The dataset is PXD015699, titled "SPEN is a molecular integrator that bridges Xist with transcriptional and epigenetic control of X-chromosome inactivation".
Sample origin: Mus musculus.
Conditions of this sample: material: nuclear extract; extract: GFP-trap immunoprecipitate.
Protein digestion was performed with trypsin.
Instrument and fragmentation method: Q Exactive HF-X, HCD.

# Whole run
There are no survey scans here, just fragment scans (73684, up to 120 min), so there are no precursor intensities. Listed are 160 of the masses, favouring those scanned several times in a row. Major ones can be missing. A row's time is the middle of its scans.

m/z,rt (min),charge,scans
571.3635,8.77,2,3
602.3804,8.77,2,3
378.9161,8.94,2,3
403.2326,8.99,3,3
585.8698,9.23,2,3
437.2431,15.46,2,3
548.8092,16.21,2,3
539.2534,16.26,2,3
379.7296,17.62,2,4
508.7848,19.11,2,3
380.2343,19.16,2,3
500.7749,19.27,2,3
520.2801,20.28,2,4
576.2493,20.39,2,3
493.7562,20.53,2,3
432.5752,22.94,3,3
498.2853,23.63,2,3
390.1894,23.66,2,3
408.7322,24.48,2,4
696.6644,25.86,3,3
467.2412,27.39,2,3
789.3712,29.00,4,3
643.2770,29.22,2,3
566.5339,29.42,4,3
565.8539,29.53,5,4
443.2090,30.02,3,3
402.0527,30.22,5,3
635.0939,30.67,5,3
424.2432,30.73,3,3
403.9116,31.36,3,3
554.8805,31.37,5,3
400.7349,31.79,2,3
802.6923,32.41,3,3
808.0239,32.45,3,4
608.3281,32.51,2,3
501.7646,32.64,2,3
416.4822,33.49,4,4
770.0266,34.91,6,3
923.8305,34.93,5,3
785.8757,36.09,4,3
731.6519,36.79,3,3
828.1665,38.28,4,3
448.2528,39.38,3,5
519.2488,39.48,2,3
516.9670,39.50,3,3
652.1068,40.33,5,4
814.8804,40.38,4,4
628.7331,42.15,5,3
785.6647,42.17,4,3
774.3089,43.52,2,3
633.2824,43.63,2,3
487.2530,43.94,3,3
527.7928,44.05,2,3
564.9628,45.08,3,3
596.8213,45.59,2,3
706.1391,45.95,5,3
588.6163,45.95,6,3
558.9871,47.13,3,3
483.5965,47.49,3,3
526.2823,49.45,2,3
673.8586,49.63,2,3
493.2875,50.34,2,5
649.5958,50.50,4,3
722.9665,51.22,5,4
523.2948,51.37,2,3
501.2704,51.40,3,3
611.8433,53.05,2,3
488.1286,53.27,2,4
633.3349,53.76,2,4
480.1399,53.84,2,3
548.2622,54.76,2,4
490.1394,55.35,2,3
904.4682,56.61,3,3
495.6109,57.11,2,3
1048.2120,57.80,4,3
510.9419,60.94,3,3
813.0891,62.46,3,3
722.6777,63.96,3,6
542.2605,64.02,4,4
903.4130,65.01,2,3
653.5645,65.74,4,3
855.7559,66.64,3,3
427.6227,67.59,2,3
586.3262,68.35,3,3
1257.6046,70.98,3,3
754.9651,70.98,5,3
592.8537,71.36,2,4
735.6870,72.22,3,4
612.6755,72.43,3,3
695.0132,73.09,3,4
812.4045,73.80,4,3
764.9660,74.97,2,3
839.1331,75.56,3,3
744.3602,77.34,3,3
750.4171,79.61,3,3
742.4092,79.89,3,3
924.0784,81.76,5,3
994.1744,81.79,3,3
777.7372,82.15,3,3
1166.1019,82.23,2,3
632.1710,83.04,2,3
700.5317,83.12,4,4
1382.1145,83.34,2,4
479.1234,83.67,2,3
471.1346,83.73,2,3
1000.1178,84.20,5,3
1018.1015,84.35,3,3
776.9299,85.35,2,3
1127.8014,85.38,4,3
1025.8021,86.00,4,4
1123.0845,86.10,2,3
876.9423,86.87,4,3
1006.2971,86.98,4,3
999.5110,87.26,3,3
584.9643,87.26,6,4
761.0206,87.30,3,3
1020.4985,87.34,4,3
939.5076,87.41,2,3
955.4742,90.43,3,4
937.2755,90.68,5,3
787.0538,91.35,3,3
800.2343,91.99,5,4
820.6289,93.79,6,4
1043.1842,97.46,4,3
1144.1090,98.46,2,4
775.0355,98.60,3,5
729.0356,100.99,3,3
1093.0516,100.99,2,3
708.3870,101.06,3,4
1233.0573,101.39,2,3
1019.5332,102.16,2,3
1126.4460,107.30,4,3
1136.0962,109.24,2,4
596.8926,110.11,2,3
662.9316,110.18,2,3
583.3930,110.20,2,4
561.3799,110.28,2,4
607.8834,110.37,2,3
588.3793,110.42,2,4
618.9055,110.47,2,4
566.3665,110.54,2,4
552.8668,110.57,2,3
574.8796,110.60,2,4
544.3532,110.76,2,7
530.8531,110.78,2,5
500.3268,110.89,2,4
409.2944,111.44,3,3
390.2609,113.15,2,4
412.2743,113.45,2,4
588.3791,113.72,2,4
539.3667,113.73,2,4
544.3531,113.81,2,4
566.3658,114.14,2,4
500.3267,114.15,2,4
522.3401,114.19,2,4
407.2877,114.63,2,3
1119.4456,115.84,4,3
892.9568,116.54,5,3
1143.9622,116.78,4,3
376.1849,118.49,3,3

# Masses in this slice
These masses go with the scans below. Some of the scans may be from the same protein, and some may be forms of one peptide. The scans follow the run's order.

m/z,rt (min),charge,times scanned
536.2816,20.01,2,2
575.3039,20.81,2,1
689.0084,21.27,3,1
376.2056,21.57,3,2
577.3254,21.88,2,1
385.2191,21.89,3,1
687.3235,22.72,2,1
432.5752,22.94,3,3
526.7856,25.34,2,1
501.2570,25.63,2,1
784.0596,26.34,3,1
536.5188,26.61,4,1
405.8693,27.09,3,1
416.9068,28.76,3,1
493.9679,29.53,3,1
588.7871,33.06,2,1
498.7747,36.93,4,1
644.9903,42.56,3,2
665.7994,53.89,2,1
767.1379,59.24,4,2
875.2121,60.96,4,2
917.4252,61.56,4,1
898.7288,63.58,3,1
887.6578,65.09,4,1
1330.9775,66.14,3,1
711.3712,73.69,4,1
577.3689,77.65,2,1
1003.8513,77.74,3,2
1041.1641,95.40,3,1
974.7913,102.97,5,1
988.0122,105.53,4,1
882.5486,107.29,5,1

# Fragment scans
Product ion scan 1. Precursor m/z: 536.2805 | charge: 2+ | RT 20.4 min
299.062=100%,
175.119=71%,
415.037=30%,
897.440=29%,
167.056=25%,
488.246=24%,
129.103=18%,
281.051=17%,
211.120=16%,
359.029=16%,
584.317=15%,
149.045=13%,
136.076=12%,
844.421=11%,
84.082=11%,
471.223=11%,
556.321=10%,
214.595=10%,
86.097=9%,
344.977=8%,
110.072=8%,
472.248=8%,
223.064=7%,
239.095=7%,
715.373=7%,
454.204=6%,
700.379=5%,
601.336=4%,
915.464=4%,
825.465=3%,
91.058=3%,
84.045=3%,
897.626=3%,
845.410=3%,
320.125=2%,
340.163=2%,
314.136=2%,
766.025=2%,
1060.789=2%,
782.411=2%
Annotation: 84.05 (immonium E-H2O), 86.10 (immonium L/I), 175.12 (y1), 211.12 (b2-NH3), 314.14 (internal-PTD), 340.16 (b3-NH3), 454.20 (b4-NH3), 471.22 (b4), 488.25 (y4), 556.32 (a5), 584.32 (b5), 601.34 (y5), 715.37 (y6), 782.41 (b7), 844.42 (y7), 897.44 (b8)
Peptide: ARENIPTDR, firm

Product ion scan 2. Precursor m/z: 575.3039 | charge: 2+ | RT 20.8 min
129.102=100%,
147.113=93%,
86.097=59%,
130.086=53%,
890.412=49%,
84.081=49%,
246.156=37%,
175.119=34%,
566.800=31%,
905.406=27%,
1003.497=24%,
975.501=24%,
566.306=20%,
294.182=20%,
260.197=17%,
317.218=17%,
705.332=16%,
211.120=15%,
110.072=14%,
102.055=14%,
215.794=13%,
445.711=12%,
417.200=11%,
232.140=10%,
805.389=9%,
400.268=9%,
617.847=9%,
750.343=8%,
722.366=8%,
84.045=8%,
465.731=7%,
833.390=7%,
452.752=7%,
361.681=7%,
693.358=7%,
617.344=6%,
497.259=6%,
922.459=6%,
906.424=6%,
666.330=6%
Annotation: 84.05 (immonium E-H2O), 84.08 (immonium K-NH3), 86.10 (immonium L/I), 102.06 (immonium E), 129.10 (y1-H2O), 130.09 (y1-NH3), 147.11 (y1), 211.12 (b2-NH3), 260.20 (y2), 317.22 (y3), 417.20 (b7 2+), 445.71 (b8 2+), 705.33 (b6), 833.39 (b7), 890.41 (b8), 922.46 (y8), 975.50 (a9), 1003.50 (b9)
Peptide: AREAYNQGLK, firm

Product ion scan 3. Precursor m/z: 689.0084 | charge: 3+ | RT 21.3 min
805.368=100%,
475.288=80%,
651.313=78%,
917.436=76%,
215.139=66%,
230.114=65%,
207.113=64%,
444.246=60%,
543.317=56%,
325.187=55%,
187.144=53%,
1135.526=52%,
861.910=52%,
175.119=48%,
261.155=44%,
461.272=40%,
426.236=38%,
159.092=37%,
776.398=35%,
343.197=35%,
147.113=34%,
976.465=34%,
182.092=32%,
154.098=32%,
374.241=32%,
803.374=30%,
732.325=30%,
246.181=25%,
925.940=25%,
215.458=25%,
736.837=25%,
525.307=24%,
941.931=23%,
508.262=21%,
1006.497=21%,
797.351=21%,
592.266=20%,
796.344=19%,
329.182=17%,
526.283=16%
Annotation: 147.11 (y1), 187.14 (a2), 215.14 (b2), 230.11 (internal-TQ), 261.16 (y2), 325.19 (b3-H2O), 343.20 (b3), 374.24 (y3), 444.25 (y4-NH3), 461.27 (y4), 651.31 (y17 3+), 736.84 (y13 2+), 805.37 (y14 2+), 861.91 (y15 2+), 925.94 (y16 2+), 976.47 (y17 2+)
Peptide: ITQIHENDRGSTHDSLNK, firm

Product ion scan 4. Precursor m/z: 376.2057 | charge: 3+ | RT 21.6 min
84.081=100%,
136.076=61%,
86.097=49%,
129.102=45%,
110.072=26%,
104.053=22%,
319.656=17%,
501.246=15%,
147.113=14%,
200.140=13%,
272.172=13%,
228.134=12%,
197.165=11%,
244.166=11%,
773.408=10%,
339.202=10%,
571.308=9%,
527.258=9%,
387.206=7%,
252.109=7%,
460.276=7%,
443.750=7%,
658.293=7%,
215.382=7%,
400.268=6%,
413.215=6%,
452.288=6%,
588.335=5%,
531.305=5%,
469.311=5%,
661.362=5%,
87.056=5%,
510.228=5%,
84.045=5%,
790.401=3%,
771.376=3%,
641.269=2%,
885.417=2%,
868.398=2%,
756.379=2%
Annotation: 84.05 (immonium E-H2O), 84.08 (immonium K-NH3), 86.10 (immonium L/I), 87.06 (immonium N), 104.05 (immonium M), 110.07 (immonium H), 129.10 (y1-H2O), 147.11 (y1), 339.20 (b3-NH3), 413.22 (y3), 452.29 (b4-NH3), 469.31 (b4), 510.23 (y4-NH3), 527.26 (y4), 641.27 (y5-NH3), 658.29 (y5), 771.38 (y6), 868.40 (y7-NH3), 885.42 (y7)
Peptide: KINIMNHEK, firm

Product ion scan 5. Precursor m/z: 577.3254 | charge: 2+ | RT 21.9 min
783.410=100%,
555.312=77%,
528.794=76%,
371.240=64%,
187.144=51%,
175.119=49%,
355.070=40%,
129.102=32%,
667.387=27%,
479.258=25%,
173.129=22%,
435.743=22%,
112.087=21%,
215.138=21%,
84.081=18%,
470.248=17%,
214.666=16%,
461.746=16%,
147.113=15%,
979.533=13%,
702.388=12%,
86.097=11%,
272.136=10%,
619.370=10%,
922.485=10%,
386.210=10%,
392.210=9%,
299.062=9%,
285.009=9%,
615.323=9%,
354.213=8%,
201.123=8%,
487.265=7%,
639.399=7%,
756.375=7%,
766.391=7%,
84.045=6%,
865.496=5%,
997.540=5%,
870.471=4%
Annotation: 86.10 (immonium L/I), 112.09 (immonium R-NH3), 175.12 (y1), 187.14 (a2), 215.14 (b2), 272.14 (y2-NH3), 354.21 (b3-NH3), 371.24 (b3), 392.21 (y8 2+), 461.75 (y9-NH3 2+), 487.27 (y4), 615.32 (y6), 639.40 (a7), 667.39 (b7), 766.39 (y8-NH3), 783.41 (y8), 865.50 (b9), 922.49 (y9-NH3), 979.53 (b10)
Peptide: TLRPAGAPTNR, firm

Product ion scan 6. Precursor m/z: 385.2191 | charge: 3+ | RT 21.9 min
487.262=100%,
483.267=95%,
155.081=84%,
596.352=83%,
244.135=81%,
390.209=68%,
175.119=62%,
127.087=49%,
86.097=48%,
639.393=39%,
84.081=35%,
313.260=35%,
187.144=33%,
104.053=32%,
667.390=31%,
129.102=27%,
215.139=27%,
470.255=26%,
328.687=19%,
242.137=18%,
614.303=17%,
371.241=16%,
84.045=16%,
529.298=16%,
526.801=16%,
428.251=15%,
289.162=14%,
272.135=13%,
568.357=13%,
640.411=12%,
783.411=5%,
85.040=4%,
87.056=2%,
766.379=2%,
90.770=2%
Same neutral mass as scan 5, at another charge and at about the same time. Shared peaks include scan 5's b2, b3, b7, y1, y4 and y8.
Annotation: 86.10 (immonium L/I), 87.06 (immonium N), 175.12 (y1), 187.14 (a2), 215.14 (b2), 244.14 (y4 2+), 272.14 (y2-NH3), 289.16 (y2), 371.24 (b3), 390.21 (y3), 470.26 (y9 2+), 487.26 (y4), 526.80 (y10 2+), 568.36 (a6), 596.35 (b6), 639.39 (a7), 667.39 (b7), 766.38 (y8-NH3), 783.41 (y8)
Peptide: TLRPAGAPTNR, firm

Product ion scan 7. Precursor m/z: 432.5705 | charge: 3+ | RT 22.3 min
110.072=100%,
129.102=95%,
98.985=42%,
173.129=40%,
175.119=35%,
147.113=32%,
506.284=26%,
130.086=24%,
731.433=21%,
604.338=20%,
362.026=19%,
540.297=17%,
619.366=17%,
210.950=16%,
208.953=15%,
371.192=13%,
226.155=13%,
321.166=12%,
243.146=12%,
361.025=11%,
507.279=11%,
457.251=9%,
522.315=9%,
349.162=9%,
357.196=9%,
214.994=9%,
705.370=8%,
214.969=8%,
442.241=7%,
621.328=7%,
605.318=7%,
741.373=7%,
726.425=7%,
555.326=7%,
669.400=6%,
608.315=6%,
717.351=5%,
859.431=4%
Annotation: 110.07 (immonium H), 129.10 (y1-H2O), 130.09 (y1-NH3), 147.11 (y1), 371.19 (b6 2+), 442.24 (y4), 457.25 (b4), 555.33 (y5), 741.37 (b6)
Peptide: SRNVFHIASHK, good

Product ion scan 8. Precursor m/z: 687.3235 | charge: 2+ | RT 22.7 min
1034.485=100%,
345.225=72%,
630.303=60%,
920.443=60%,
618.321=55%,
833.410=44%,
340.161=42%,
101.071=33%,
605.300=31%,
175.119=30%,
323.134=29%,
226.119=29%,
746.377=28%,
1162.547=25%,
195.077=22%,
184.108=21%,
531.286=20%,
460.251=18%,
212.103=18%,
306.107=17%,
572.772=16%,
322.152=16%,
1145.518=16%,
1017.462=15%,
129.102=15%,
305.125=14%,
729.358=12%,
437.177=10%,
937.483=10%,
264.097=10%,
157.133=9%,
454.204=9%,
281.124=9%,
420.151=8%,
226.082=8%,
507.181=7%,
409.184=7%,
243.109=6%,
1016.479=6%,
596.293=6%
Annotation: 101.07 (immonium Q), 175.12 (y1), 184.11 (a2), 195.08 (b2-NH3), 212.10 (b2), 226.12 (internal-PQ), 243.11 (internal-QN), 322.15 (b3-H2O), 323.13 (b3-NH3), 340.16 (b3), 345.23 (y3), 437.18 (b4-NH3), 454.20 (b4), 460.25 (y4), 531.29 (y5), 572.77 (y11-H2O 2+), 618.32 (y6), 630.30 (y12 2+), 729.36 (y7-NH3), 746.38 (y7), 833.41 (y8), 920.44 (y9), 1016.48 (y10-H2O), 1017.46 (y10-NH3), 1034.49 (y10), 1145.52 (y11-NH3), 1162.55 (y11)
Peptide: NPQNSSQSADGLR, firm

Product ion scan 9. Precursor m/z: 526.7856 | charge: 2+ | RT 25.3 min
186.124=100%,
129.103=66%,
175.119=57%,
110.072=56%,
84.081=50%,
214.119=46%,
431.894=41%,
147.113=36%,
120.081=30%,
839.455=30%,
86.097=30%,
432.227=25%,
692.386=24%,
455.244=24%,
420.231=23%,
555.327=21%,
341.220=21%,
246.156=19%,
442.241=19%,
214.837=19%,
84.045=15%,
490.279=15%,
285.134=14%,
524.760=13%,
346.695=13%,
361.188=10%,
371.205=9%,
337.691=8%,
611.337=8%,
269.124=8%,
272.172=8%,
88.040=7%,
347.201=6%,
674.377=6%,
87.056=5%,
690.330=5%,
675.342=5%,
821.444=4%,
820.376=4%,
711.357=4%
Compared with scan 7, the neutral mass is about 243.13 Da lighter. The peaks in common include scan 7's y1, y4 and y5. Shifted by that mass: that scan's b4 to 214.12 (b2 here).
Annotation: 84.08 (immonium K-NH3), 86.10 (immonium L/I), 87.06 (a1), 110.07 (immonium H), 120.08 (immonium F), 129.10 (y1-H2O), 147.11 (y1), 186.12 (a2), 214.12 (b2), 285.13 (internal-FH), 337.69 (y6-H2O 2+), 346.70 (y6 2+), 361.19 (b3), 371.21 (y3), 420.23 (y7 2+), 442.24 (y4), 555.33 (y5), 611.34 (b5), 674.38 (y6-H2O), 692.39 (y6), 821.44 (y7-H2O), 839.46 (y7)
Peptide: NVFHIASHK, firm

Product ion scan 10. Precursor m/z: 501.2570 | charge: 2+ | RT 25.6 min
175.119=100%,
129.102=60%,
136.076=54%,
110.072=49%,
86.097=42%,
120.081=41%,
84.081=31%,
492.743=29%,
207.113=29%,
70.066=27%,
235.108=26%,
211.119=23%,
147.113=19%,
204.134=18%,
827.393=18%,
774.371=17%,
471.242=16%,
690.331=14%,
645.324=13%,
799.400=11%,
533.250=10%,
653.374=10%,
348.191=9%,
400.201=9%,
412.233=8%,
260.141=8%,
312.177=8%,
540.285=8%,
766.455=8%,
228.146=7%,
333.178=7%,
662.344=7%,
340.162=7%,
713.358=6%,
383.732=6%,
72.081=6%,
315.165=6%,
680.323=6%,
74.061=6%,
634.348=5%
Annotation: 110.07 (immonium H), 120.08 (immonium F), 175.12 (y1), 211.12 (b2-NH3), 228.15 (b2), 312.18 (y2), 340.16 (b3-NH3), 492.74 (parent-NH3 2+), 645.32 (y4), 662.34 (a5), 690.33 (b5), 774.37 (y5), 799.40 (a6), 827.39 (b6)
Peptide: AREWFHR, good
Apparently also in the isolation window: YALIQHQK, 2+, precursor 500.78. Ions: 147.11 (y1), 235.11 (b2), 348.19 (b3), 540.29 (y4), 653.37 (y5), 766.46 (y6)

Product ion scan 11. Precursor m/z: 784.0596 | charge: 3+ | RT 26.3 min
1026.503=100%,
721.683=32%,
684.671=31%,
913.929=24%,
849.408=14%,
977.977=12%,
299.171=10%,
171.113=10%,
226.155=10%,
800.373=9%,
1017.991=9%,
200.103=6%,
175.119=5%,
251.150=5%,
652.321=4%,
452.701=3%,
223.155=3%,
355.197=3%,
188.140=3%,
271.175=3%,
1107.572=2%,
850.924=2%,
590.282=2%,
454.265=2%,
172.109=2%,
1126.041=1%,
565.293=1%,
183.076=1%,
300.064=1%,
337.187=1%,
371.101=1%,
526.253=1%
Annotation: 171.11 (b2), 172.11 (internal-AQ-CO), 175.12 (y1), 200.10 (internal-AQ), 226.16 (internal-PK), 271.18 (a3), 299.17 (b3), 337.19 (internal-PKE-H2O), 355.20 (internal-PKE), 454.27 (internal-PKEV), 526.25 (y10 2+), 590.28 (y11 2+), 684.67 (y18 3+), 849.41 (y15 2+), 913.93 (y16 2+), 977.98 (y17 2+), 1017.99 (y18-NH3 2+), 1026.50 (y18 2+), 1126.04 (y20 2+)
Peptide: VAQPKEVYQQQQYGSGGRGNR, good

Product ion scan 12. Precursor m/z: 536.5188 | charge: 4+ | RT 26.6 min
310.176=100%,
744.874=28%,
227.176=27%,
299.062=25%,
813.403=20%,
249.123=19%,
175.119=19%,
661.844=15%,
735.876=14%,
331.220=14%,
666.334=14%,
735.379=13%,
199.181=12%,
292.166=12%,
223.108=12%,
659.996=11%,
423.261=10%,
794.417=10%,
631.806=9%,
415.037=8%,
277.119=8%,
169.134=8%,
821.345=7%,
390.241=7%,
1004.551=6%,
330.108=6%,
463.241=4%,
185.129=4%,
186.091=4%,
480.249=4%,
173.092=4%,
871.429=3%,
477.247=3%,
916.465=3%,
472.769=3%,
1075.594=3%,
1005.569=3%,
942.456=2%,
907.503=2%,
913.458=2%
Annotation: 175.12 (y1), 249.12 (a2), 277.12 (b2), 472.77 (y7 2+), 735.88 (y12-H2O 2+), 744.87 (y12 2+)
Peptide: FELQHGTEEQQEEVRKR, good

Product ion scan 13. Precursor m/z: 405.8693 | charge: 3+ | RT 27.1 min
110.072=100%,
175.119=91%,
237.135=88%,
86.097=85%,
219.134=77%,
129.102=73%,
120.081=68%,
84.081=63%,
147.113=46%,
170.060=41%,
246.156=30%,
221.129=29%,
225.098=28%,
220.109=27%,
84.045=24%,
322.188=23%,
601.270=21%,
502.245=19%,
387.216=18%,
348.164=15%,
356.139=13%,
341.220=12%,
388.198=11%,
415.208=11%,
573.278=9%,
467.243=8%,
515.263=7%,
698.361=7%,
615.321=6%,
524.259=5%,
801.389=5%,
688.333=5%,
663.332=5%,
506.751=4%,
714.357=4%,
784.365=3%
Annotation: 84.05 (immonium E-H2O), 84.08 (immonium K-NH3), 86.10 (immonium L/I), 110.07 (immonium H), 129.10 (y1-H2O), 147.11 (y1), 356.14 (internal-SHM), 415.21 (y3), 502.25 (y4), 506.75 (y8-NH3 2+), 515.26 (y8 2+), 573.28 (a4), 601.27 (b4), 615.32 (y5), 714.36 (b5), 784.37 (b6-NH3), 801.39 (b6)
Peptide: WREELSHMK, firm

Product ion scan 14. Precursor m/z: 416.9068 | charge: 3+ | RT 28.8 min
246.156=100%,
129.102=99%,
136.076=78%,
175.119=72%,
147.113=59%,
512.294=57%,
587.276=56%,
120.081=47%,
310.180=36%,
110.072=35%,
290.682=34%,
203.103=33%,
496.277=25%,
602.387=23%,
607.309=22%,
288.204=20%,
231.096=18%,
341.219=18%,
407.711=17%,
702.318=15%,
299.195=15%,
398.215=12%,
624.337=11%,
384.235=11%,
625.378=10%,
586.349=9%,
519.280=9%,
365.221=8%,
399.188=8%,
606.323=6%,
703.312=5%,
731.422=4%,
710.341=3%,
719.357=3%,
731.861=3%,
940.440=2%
Annotation: 129.10 (y1-H2O), 136.08 (immonium Y), 147.11 (y1), 310.18 (y2), 384.24 (b3), 496.28 (y4), 512.29 (b4), 606.32 (y5-H2O), 607.31 (y5-NH3), 624.34 (y5), 625.38 (b5)
Peptide: LRNQLQSVYK, firm

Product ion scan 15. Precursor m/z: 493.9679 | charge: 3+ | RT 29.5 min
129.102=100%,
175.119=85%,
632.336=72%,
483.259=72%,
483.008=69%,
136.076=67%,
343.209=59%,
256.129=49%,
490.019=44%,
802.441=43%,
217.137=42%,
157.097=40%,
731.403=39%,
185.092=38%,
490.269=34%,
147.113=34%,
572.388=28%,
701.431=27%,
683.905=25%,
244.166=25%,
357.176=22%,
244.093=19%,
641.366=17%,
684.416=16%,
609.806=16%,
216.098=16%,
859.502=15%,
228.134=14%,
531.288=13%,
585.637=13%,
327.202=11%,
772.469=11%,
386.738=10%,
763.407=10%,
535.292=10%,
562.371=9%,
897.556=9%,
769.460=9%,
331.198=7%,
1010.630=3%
Annotation: 129.10 (y1-H2O), 147.11 (y1), 157.10 (y3-H2O 2+), 228.13 (b2), 244.17 (y2), 331.20 (y3), 357.18 (b3), 562.37 (y10 2+), 641.37 (y6), 683.91 (y12 2+), 769.46 (y7), 897.56 (y8), 1010.63 (y9)
Peptide: INELIKKPNVSPK, firm

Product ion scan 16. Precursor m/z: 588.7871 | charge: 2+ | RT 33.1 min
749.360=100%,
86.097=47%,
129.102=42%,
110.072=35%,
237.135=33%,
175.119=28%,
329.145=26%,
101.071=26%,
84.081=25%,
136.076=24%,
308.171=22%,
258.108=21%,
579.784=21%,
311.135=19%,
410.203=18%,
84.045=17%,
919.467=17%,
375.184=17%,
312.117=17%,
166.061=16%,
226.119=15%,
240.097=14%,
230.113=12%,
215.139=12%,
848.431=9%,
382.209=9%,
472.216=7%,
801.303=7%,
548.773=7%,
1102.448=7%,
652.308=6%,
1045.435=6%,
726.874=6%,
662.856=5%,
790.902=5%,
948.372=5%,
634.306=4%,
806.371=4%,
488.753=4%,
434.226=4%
Annotation: 84.05 (immonium E-H2O), 101.07 (a1), 175.12 (y1), 230.11 (a2), 240.10 (b2-H2O), 258.11 (b2), 311.14 (b3-H2O), 312.12 (b3-NH3), 329.15 (b3), 375.18 (y7 2+), 410.20 (b4-H2O), 579.78 (parent-H2O 2+), 652.31 (y6), 749.36 (y7), 848.43 (y8), 919.47 (y9)
Peptide: QEAVPSCTVSR, firm

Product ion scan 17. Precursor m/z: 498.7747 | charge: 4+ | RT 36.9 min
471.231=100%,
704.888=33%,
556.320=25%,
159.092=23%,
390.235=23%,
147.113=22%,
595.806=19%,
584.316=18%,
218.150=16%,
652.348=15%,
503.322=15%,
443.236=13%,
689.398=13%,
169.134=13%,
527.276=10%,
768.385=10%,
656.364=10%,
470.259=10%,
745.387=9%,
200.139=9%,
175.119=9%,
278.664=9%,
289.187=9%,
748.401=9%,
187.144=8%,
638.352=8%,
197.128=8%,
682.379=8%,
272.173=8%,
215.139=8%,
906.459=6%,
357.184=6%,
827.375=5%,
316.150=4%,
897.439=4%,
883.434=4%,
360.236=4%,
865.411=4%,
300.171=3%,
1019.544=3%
Compared with scan 1, this peptide measures about 920.52 Da heavier. Shared peaks include that scan's b4, b5 and b8.
Annotation: 147.11 (y1), 159.09 (immonium W), 187.14 (internal-IT-CO), 197.13 (internal-IT-H2O), 200.14 (y2-H2O), 215.14 (internal-IT), 218.15 (y2), 272.17 (internal-IW-CO), 289.19 (y3), 300.17 (internal-IW), 357.18 (b3), 390.24 (y4), 443.24 (a4), 470.26 (y12 3+), 471.23 (b4), 503.32 (y5), 527.28 (b9 2+), 556.32 (a5), 584.32 (b5), 595.81 (b10 2+), 652.35 (b11 2+), 656.36 (y11 2+), 689.40 (y6), 704.89 (y12 2+), 745.39 (b12 2+), 897.44 (b8)
Peptide: ARENIPTDRHIWITAAK, firm

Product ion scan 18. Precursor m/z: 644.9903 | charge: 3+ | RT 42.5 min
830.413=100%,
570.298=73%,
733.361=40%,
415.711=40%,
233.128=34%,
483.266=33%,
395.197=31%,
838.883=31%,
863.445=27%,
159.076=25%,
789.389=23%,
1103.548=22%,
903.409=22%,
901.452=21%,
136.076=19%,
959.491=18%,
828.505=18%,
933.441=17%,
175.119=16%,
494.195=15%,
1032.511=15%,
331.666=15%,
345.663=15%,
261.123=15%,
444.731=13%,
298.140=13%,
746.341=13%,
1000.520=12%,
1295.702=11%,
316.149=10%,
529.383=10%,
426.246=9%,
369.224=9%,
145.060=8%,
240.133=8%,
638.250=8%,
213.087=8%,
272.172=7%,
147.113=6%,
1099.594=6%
Annotation: 136.08 (immonium Y), 145.06 (b2), 175.12 (y1), 213.09 (internal-PD), 233.13 (internal-PY-CO), 261.12 (internal-PY), 272.17 (y2), 369.22 (y3), 415.71 (y8 2+), 426.25 (y4), 483.27 (y5), 494.20 (internal-PDGSH), 570.30 (y6), 638.25 (b7), 733.36 (y7), 830.41 (y8), 901.45 (y9), 933.44 (b10), 1000.52 (y10), 1032.51 (b11), 1099.59 (y11), 1103.55 (b12), 1295.70 (y13)
Peptide: GSPDGSHPVVVAPYSGGPPR, firm

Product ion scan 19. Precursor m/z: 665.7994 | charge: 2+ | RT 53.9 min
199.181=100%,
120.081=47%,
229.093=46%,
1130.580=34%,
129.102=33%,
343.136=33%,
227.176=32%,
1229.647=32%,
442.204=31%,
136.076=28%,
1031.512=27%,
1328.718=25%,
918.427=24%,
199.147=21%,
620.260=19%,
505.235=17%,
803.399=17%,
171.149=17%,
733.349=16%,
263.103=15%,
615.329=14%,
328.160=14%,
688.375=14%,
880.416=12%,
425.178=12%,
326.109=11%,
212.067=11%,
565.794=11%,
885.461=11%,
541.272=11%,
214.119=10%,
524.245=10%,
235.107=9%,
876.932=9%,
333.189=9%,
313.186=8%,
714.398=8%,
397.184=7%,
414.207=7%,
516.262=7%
Annotation: no ion series assigned
Peptide: no peptide assigned

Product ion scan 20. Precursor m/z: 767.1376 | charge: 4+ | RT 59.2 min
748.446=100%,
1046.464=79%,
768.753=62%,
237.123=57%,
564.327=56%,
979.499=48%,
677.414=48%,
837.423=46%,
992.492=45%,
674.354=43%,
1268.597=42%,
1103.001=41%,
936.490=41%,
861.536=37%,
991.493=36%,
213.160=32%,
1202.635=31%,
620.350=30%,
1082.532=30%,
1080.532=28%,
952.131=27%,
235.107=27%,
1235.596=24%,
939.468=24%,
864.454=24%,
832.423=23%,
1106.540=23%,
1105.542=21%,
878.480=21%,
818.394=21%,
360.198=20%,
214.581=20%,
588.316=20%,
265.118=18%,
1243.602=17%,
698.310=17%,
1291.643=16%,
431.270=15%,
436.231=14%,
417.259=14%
Annotation: 213.16 (b2), 417.26 (y3), 431.27 (y7 2+), 564.33 (y4), 677.41 (y5), 748.45 (y6), 861.54 (y7), 1046.46 (b18 2+), 1103.00 (b19 2+)
Peptide: VIAQYHAVMNDHHTSEEELLAIFNRK, good

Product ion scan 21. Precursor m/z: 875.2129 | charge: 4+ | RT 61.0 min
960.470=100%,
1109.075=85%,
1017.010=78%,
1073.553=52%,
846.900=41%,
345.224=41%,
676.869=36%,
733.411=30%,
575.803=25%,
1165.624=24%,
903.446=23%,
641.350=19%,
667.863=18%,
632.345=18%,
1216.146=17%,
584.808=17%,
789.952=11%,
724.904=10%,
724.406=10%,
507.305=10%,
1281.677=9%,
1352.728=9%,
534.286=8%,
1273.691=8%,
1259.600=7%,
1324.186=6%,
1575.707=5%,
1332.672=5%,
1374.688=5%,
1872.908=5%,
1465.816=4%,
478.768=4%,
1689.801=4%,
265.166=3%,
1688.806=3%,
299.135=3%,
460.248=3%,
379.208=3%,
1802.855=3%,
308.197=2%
Annotation: no ion series assigned
Peptide: unknown

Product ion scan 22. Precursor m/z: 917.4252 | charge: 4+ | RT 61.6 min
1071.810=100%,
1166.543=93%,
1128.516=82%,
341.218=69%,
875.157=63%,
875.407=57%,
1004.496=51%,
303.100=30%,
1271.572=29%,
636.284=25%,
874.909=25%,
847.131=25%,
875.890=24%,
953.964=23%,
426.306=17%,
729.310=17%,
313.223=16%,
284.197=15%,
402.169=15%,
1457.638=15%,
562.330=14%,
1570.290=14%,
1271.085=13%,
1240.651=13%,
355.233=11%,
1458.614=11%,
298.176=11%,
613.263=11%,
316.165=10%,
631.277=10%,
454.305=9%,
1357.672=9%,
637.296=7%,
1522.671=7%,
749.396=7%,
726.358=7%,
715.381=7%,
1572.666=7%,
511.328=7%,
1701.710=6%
Annotation: no ion series assigned
Peptide: none found

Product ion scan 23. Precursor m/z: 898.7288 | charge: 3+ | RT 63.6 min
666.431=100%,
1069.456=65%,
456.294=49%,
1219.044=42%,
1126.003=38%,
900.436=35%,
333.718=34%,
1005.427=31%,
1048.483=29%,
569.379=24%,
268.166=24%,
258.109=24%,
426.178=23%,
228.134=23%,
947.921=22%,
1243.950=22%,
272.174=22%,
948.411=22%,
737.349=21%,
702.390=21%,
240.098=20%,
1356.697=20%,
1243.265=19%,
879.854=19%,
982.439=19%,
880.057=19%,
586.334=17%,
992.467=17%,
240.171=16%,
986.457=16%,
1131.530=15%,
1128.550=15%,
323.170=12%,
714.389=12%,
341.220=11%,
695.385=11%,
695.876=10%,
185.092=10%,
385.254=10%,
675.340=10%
Annotation: 240.10 (b2-H2O), 258.11 (b2), 426.18 (b3-H2O), 947.92 (y18 2+), 982.44 (b8-H2O), 1005.43 (y19 2+), 1069.46 (y20 2+), 1126.00 (y21 2+), 1219.04 (y22 2+)
Peptide: EQWIQDAEE(-h2o)CDRAGSVATCQAVM(ox)R, speculative or EQWIQDAE(-h2o)ECDRAGSVATCQAVM(ox)R, speculative or EQWIQDAEECDRAGS(-h2o)VATCQAVM(ox)R, speculative or EQWIQDAEECD(-h2o)RAGSVATCQAVM(ox)R, speculative

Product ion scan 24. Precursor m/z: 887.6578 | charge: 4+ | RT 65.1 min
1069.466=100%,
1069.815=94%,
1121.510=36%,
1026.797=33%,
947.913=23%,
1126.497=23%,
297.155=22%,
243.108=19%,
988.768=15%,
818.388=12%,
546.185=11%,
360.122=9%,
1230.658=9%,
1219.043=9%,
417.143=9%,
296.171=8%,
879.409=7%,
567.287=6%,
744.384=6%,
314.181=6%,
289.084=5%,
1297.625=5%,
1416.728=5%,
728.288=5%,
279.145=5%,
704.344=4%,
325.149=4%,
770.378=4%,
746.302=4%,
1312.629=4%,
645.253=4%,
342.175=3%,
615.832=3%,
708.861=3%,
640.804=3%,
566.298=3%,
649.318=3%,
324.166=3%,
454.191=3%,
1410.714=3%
Annotation: 243.11 (b3), 314.18 (a4), 324.17 (b4-H2O), 325.15 (b4-NH3), 342.18 (b4), 454.19 (b5-NH3), 566.30 (b6-H2O), 567.29 (b6-NH3), 640.80 (b11-NH3 2+), 649.32 (b11 2+), 818.39 (b14-H2O 2+), 947.91 (y18 2+), 988.77 (y26 3+), 1069.47 (y20 2+), 1121.51 (y30 3+), 1219.04 (y22 2+), 1297.63 (b11), 1410.71 (b12)
Peptide: ANGVEINREQWIQDAE(-h2o)ECDRAGSVATCQAVM(ox)R, speculative or ANGVEINREQWIQDAEE(-h2o)CDRAGSVATCQAVM(ox)R, speculative or ANGVEINREQWIQDAEECDRAGS(-h2o)VATCQAVM(ox)R, speculative or ANGVEINREQWIQDAEECD(-h2o)RAGSVATCQAVM(ox)R, speculative

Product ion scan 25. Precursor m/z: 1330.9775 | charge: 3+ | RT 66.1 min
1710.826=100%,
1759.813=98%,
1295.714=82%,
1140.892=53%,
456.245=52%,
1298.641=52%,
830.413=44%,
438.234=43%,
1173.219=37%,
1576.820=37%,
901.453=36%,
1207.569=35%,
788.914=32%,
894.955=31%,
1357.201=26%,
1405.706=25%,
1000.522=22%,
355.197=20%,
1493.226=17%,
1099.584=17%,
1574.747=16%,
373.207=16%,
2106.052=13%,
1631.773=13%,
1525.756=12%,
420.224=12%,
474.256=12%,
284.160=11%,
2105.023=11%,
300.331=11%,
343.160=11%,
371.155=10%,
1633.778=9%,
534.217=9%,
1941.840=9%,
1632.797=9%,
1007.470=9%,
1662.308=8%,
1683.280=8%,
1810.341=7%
Compared with scan 18, this peptide measures about 2057.96 Da heavier. Recurring here: scan 18's y8, y9, y10, y11 and y13.
Annotation: 284.16 (internal-PSV), 343.16 (internal-TPGS), 355.20 (b4-H2O), 371.16 (internal-PGSE), 373.21 (b4), 456.25 (b5-H2O), 474.26 (b5), 534.22 (internal-PGSEY), 788.91 (y16 2+), 830.41 (y8), 894.96 (y18 2+), 901.45 (y9), 1000.52 (y10), 1007.47 (b10), 1099.58 (y11), 1207.57 (y24 2+), 1295.71 (y13), 1405.71 (y28 2+), 1576.82 (y16), 1662.31 (b34-H3PO4 2+), 1710.83 (y34 2+), 2105.02 (b22-H3PO4)
Peptide: ASLTTPGSEYSSPSVISVSKGS(ph)PDGSHPVVVAPYSGGPPR, tentative or ASLTTPGSEYSSPSVISVS(ph)KGSPDGSHPVVVAPYSGGPPR, speculative or ASLTTPGSEYSSPSVIS(ph)VSKGSPDGSHPVVVAPYSGGPPR, speculative

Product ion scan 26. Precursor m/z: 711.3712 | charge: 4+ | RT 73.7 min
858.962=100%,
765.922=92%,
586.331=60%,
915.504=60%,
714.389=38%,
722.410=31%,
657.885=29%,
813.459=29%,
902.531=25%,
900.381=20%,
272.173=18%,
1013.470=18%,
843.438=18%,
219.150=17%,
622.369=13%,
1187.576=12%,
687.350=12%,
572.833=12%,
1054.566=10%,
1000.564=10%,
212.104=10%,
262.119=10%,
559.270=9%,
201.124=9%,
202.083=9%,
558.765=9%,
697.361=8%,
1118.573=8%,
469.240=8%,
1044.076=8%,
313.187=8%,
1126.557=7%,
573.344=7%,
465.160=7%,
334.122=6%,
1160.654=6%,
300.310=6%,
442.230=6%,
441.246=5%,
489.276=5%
Annotation: 202.08 (internal-NS), 212.10 (internal-PN), 313.19 (b3), 442.23 (b4), 469.24 (internal-PNSGI), 572.83 (y9 2+), 622.37 (y10 2+), 657.89 (y11 2+), 722.41 (y12 2+), 765.92 (y13 2+), 858.96 (y14 2+), 900.38 (b9), 915.50 (y15 2+), 1000.56 (y17 2+), 1013.47 (b10), 1044.08 (y18 2+), 1126.56 (b11)
Peptide: ALQECPNSGILWSEAVFLEARPQRK, firm

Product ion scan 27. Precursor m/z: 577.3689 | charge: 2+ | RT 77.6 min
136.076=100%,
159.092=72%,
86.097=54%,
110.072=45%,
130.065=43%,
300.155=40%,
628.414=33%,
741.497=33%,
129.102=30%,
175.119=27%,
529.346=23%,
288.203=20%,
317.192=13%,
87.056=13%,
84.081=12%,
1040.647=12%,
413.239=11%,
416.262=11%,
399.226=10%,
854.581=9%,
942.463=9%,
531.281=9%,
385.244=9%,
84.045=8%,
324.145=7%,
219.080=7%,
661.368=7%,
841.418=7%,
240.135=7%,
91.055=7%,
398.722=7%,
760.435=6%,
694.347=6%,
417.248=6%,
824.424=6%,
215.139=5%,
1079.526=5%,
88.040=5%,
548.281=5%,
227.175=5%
Annotation: 84.05 (immonium E-H2O), 86.10 (immonium L/I), 175.12 (y1), 300.16 (b3), 317.19 (y3), 385.24 (a4), 413.24 (b4), 416.26 (y4), 529.35 (y5), 628.41 (y6), 741.50 (y7), 854.58 (y8), 1040.65 (y10)
Peptide: IGEILVLVAAR, firm

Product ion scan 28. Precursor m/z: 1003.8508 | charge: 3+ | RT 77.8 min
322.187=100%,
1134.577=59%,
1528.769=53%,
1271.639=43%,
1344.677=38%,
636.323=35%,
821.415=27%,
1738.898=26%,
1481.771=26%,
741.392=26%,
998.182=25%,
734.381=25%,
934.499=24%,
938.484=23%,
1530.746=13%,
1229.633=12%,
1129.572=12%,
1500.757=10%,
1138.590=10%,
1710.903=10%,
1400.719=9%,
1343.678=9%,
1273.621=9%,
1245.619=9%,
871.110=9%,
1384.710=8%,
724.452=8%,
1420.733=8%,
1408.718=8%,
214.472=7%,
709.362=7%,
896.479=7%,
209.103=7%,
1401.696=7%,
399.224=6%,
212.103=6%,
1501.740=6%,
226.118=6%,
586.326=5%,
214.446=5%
Annotation: 209.10 (internal-HA), 226.12 (internal-QP), 322.19 (y2), 399.22 (b4), 636.32 (y11 2+), 734.38 (y6), 741.39 (y13 2+), 821.42 (y7), 934.50 (y8), 938.48 (b16 2+), 998.18 (parent-NH3 3+), 1129.57 (b20-H2O 2+), 1134.58 (y10), 1138.59 (b20 2+), 1229.63 (b10), 1271.64 (y11), 1343.68 (b11), 1344.68 (b24 2+), 1384.71 (y12), 1400.72 (b12), 1481.77 (y13), 1528.77 (b13), 1710.90 (a15), 1738.90 (b15)
Peptide: AVIDLNNRWFNGQPIHAELSPVTDFR, firm

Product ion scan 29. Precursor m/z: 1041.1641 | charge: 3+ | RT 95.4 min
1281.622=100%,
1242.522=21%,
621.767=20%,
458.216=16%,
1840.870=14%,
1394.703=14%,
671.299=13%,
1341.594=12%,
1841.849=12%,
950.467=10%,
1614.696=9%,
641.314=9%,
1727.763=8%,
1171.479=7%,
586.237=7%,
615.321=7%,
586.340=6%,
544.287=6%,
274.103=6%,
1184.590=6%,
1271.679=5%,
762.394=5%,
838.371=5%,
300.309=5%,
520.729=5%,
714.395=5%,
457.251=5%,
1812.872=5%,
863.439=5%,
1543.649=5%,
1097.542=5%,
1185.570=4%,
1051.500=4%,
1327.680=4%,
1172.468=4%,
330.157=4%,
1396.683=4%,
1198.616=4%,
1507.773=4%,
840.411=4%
Annotation: 274.10 (internal-GES), 330.16 (b2), 457.25 (y5), 458.22 (b3), 520.73 (b9 2+), 544.29 (y6), 586.24 (b10 2+), 615.32 (y7), 621.77 (b11 2+), 641.31 (y13 2+), 671.30 (b12 2+), 762.39 (y8), 838.37 (b7), 863.44 (y9), 950.47 (y10), 1097.54 (y11), 1171.48 (b10), 1184.59 (y12), 1242.52 (b11), 1281.62 (y13), 1341.59 (b12), 1394.70 (y14), 1396.68 (y28 2+), 1507.77 (y15), 1543.65 (b14), 1614.70 (b15), 1727.76 (b16), 1812.87 (a17), 1840.87 (b17)
Peptide: (ac)-MRQPPGESDMAVSDALLPSFSTFASGPAGR, firm

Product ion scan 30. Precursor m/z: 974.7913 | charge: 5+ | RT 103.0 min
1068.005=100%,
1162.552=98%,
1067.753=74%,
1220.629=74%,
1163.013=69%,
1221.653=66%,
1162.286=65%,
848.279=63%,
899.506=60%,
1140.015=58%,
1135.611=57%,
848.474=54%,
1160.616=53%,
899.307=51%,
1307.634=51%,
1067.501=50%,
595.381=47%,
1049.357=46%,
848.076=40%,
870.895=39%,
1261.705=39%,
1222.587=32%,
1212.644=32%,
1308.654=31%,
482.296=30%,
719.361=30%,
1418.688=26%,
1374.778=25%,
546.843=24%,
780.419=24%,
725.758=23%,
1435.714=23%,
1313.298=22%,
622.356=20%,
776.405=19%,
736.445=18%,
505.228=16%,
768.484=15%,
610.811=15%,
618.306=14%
Annotation: no ion series assigned
Peptide: not identified

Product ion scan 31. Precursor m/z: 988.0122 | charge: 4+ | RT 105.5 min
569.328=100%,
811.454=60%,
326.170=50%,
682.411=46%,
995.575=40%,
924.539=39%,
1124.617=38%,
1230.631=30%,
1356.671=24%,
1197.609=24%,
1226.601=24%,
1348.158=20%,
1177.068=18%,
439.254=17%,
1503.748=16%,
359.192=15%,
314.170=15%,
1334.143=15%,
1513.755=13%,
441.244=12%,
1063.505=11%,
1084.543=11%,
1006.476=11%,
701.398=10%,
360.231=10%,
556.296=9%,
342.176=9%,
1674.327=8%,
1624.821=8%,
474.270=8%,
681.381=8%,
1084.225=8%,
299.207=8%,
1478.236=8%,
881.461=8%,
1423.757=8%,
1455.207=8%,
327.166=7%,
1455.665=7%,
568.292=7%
Annotation: 314.17 (internal-IEA), 326.17 (internal-PID), 342.18 (internal-GGLN), 359.19 (y3), 360.23 (b3), 439.25 (internal-LPID), 474.27 (b5), 569.33 (y5), 682.41 (y6), 701.40 (b7), 811.45 (y7), 924.54 (y8), 995.58 (y9), 1124.62 (y10), 1197.61 (b32 3+), 1348.16 (b24-NH3 2+), 1356.67 (b24 2+), 1423.76 (y13), 1624.82 (y28 2+)
Peptide: IFVGGLNPEATEEKIREYFGQFGEIEAIELPIDPK, good

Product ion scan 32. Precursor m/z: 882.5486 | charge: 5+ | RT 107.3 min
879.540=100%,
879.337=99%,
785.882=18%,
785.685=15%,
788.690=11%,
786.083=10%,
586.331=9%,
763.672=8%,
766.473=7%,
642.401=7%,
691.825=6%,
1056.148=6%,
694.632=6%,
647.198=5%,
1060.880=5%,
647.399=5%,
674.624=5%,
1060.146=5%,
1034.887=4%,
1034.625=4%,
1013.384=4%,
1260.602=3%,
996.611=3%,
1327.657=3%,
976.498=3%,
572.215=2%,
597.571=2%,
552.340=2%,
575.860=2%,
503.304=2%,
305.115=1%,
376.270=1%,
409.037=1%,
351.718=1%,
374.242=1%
Annotation: no ion series assigned
Peptide: unidentified

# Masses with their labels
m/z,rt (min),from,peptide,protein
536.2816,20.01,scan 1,ARENIPTDR,Prpf6
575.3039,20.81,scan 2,AREAYNQGLK,Prpf6
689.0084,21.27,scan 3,ITQIHENDRGSTHDSLNK,Sgo2a
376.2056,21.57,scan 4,KINIMNHEK,Rbis
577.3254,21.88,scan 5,TLRPAGAPTNR,Klf4
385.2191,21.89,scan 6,TLRPAGAPTNR,Klf4
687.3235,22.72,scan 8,NPQNSSQSADGLR,U2af1
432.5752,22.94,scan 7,SRNVFHIASHK,Rbis
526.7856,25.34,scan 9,NVFHIASHK,Rbis
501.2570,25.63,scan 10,AREWFHR,Prpf6
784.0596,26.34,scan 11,VAQPKEVYQQQQYGSGGRGNR,Hnrnpab
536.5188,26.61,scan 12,FELQHGTEEQQEEVRKR,Prpf6
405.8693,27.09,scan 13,WREELSHMK,Klf4
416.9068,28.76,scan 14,LRNQLQSVYK,Pcgf1
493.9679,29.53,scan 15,INELIKKPNVSPK,Lyar
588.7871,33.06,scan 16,QEAVPSCTVSR,Klf4
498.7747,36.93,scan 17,ARENIPTDRHIWITAAK,Prpf6
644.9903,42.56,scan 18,GSPDGSHPVVVAPYSGGPPR,Klf4
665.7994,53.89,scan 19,unknown,-
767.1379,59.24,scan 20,VIAQYHAVMNDHHTSEEELLAIFNRK,Lyar
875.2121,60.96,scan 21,unknown,-
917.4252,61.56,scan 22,unknown,-
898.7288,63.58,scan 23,EQWIQDAEE(-h2o)CDRAGSVATCQAVM(ox)R (only a guess),"Prpf6, if the peptide is right"
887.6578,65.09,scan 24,ANGVEINREQWIQDAE(-h2o)ECDRAGSVATCQAVM(ox)R (only a guess),"Prpf6, if the peptide is right"
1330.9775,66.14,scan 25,ASLTTPGSEYSSPSVISVSKGS(ph)PDGSHPVVVAPYSGGPPR (uncertain),"Klf4, if the peptide is right"
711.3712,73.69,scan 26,ALQECPNSGILWSEAVFLEARPQRK,Prpf6
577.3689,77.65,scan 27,IGEILVLVAAR,Prpf6
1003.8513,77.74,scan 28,AVIDLNNRWFNGQPIHAELSPVTDFR,U2af1
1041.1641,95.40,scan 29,(ac)-MRQPPGESDMAVSDALLPSFSTFASGPAGR,Klf4
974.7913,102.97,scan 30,unknown,-
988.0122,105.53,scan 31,IFVGGLNPEATEEKIREYFGQFGEIEAIELPIDPK,Hnrnpab
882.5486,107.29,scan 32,unknown,-

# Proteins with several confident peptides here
- Scans 1, 2, 10, 12, 17, 26 and 27: 7 peptides of Pre-mRNA-processing factor 6 (Prpf6, Q91YR7). These scans cover residues 456-472, 728-737, 803-827, 860-866, 884-900 and 926-936 of its 941 residues. Scans 23 and 24 may belong here too.
- Scans 4, 7 and 9: 3 peptides of Ribosomal biogenesis factor (Rbis, Q0VG62). These scans cover residues 11-21 and 38-46 of its 97 residues.
- Scans 5, 6, 13, 16, 18 and 29: 5 peptides of Krueppel-like factor 4 (Klf4, Q60793). These scans cover residues 1-30, 33-52, 250-269 and 276-286 of its 483 residues. Scan 25 may belong here too.
- Scans 8 and 28: 2 peptides of Splicing factor U2AF 35 kDa subunit (U2af1, Q9D883). These scans cover residues 54-66 and 126-151 of its 239 residues.
- Scans 11 and 31: 2 peptides of Heterogeneous nuclear ribonucleoprotein A/B (Hnrnpab, Q99020). These scans cover residues 161-195 and 233-253 of its 285 residues.
- Scans 15 and 20: 2 peptides of Cell growth-regulating nucleolar protein (Lyar, Q08288). These scans cover residues 81-93 and 345-370 of its 388 residues.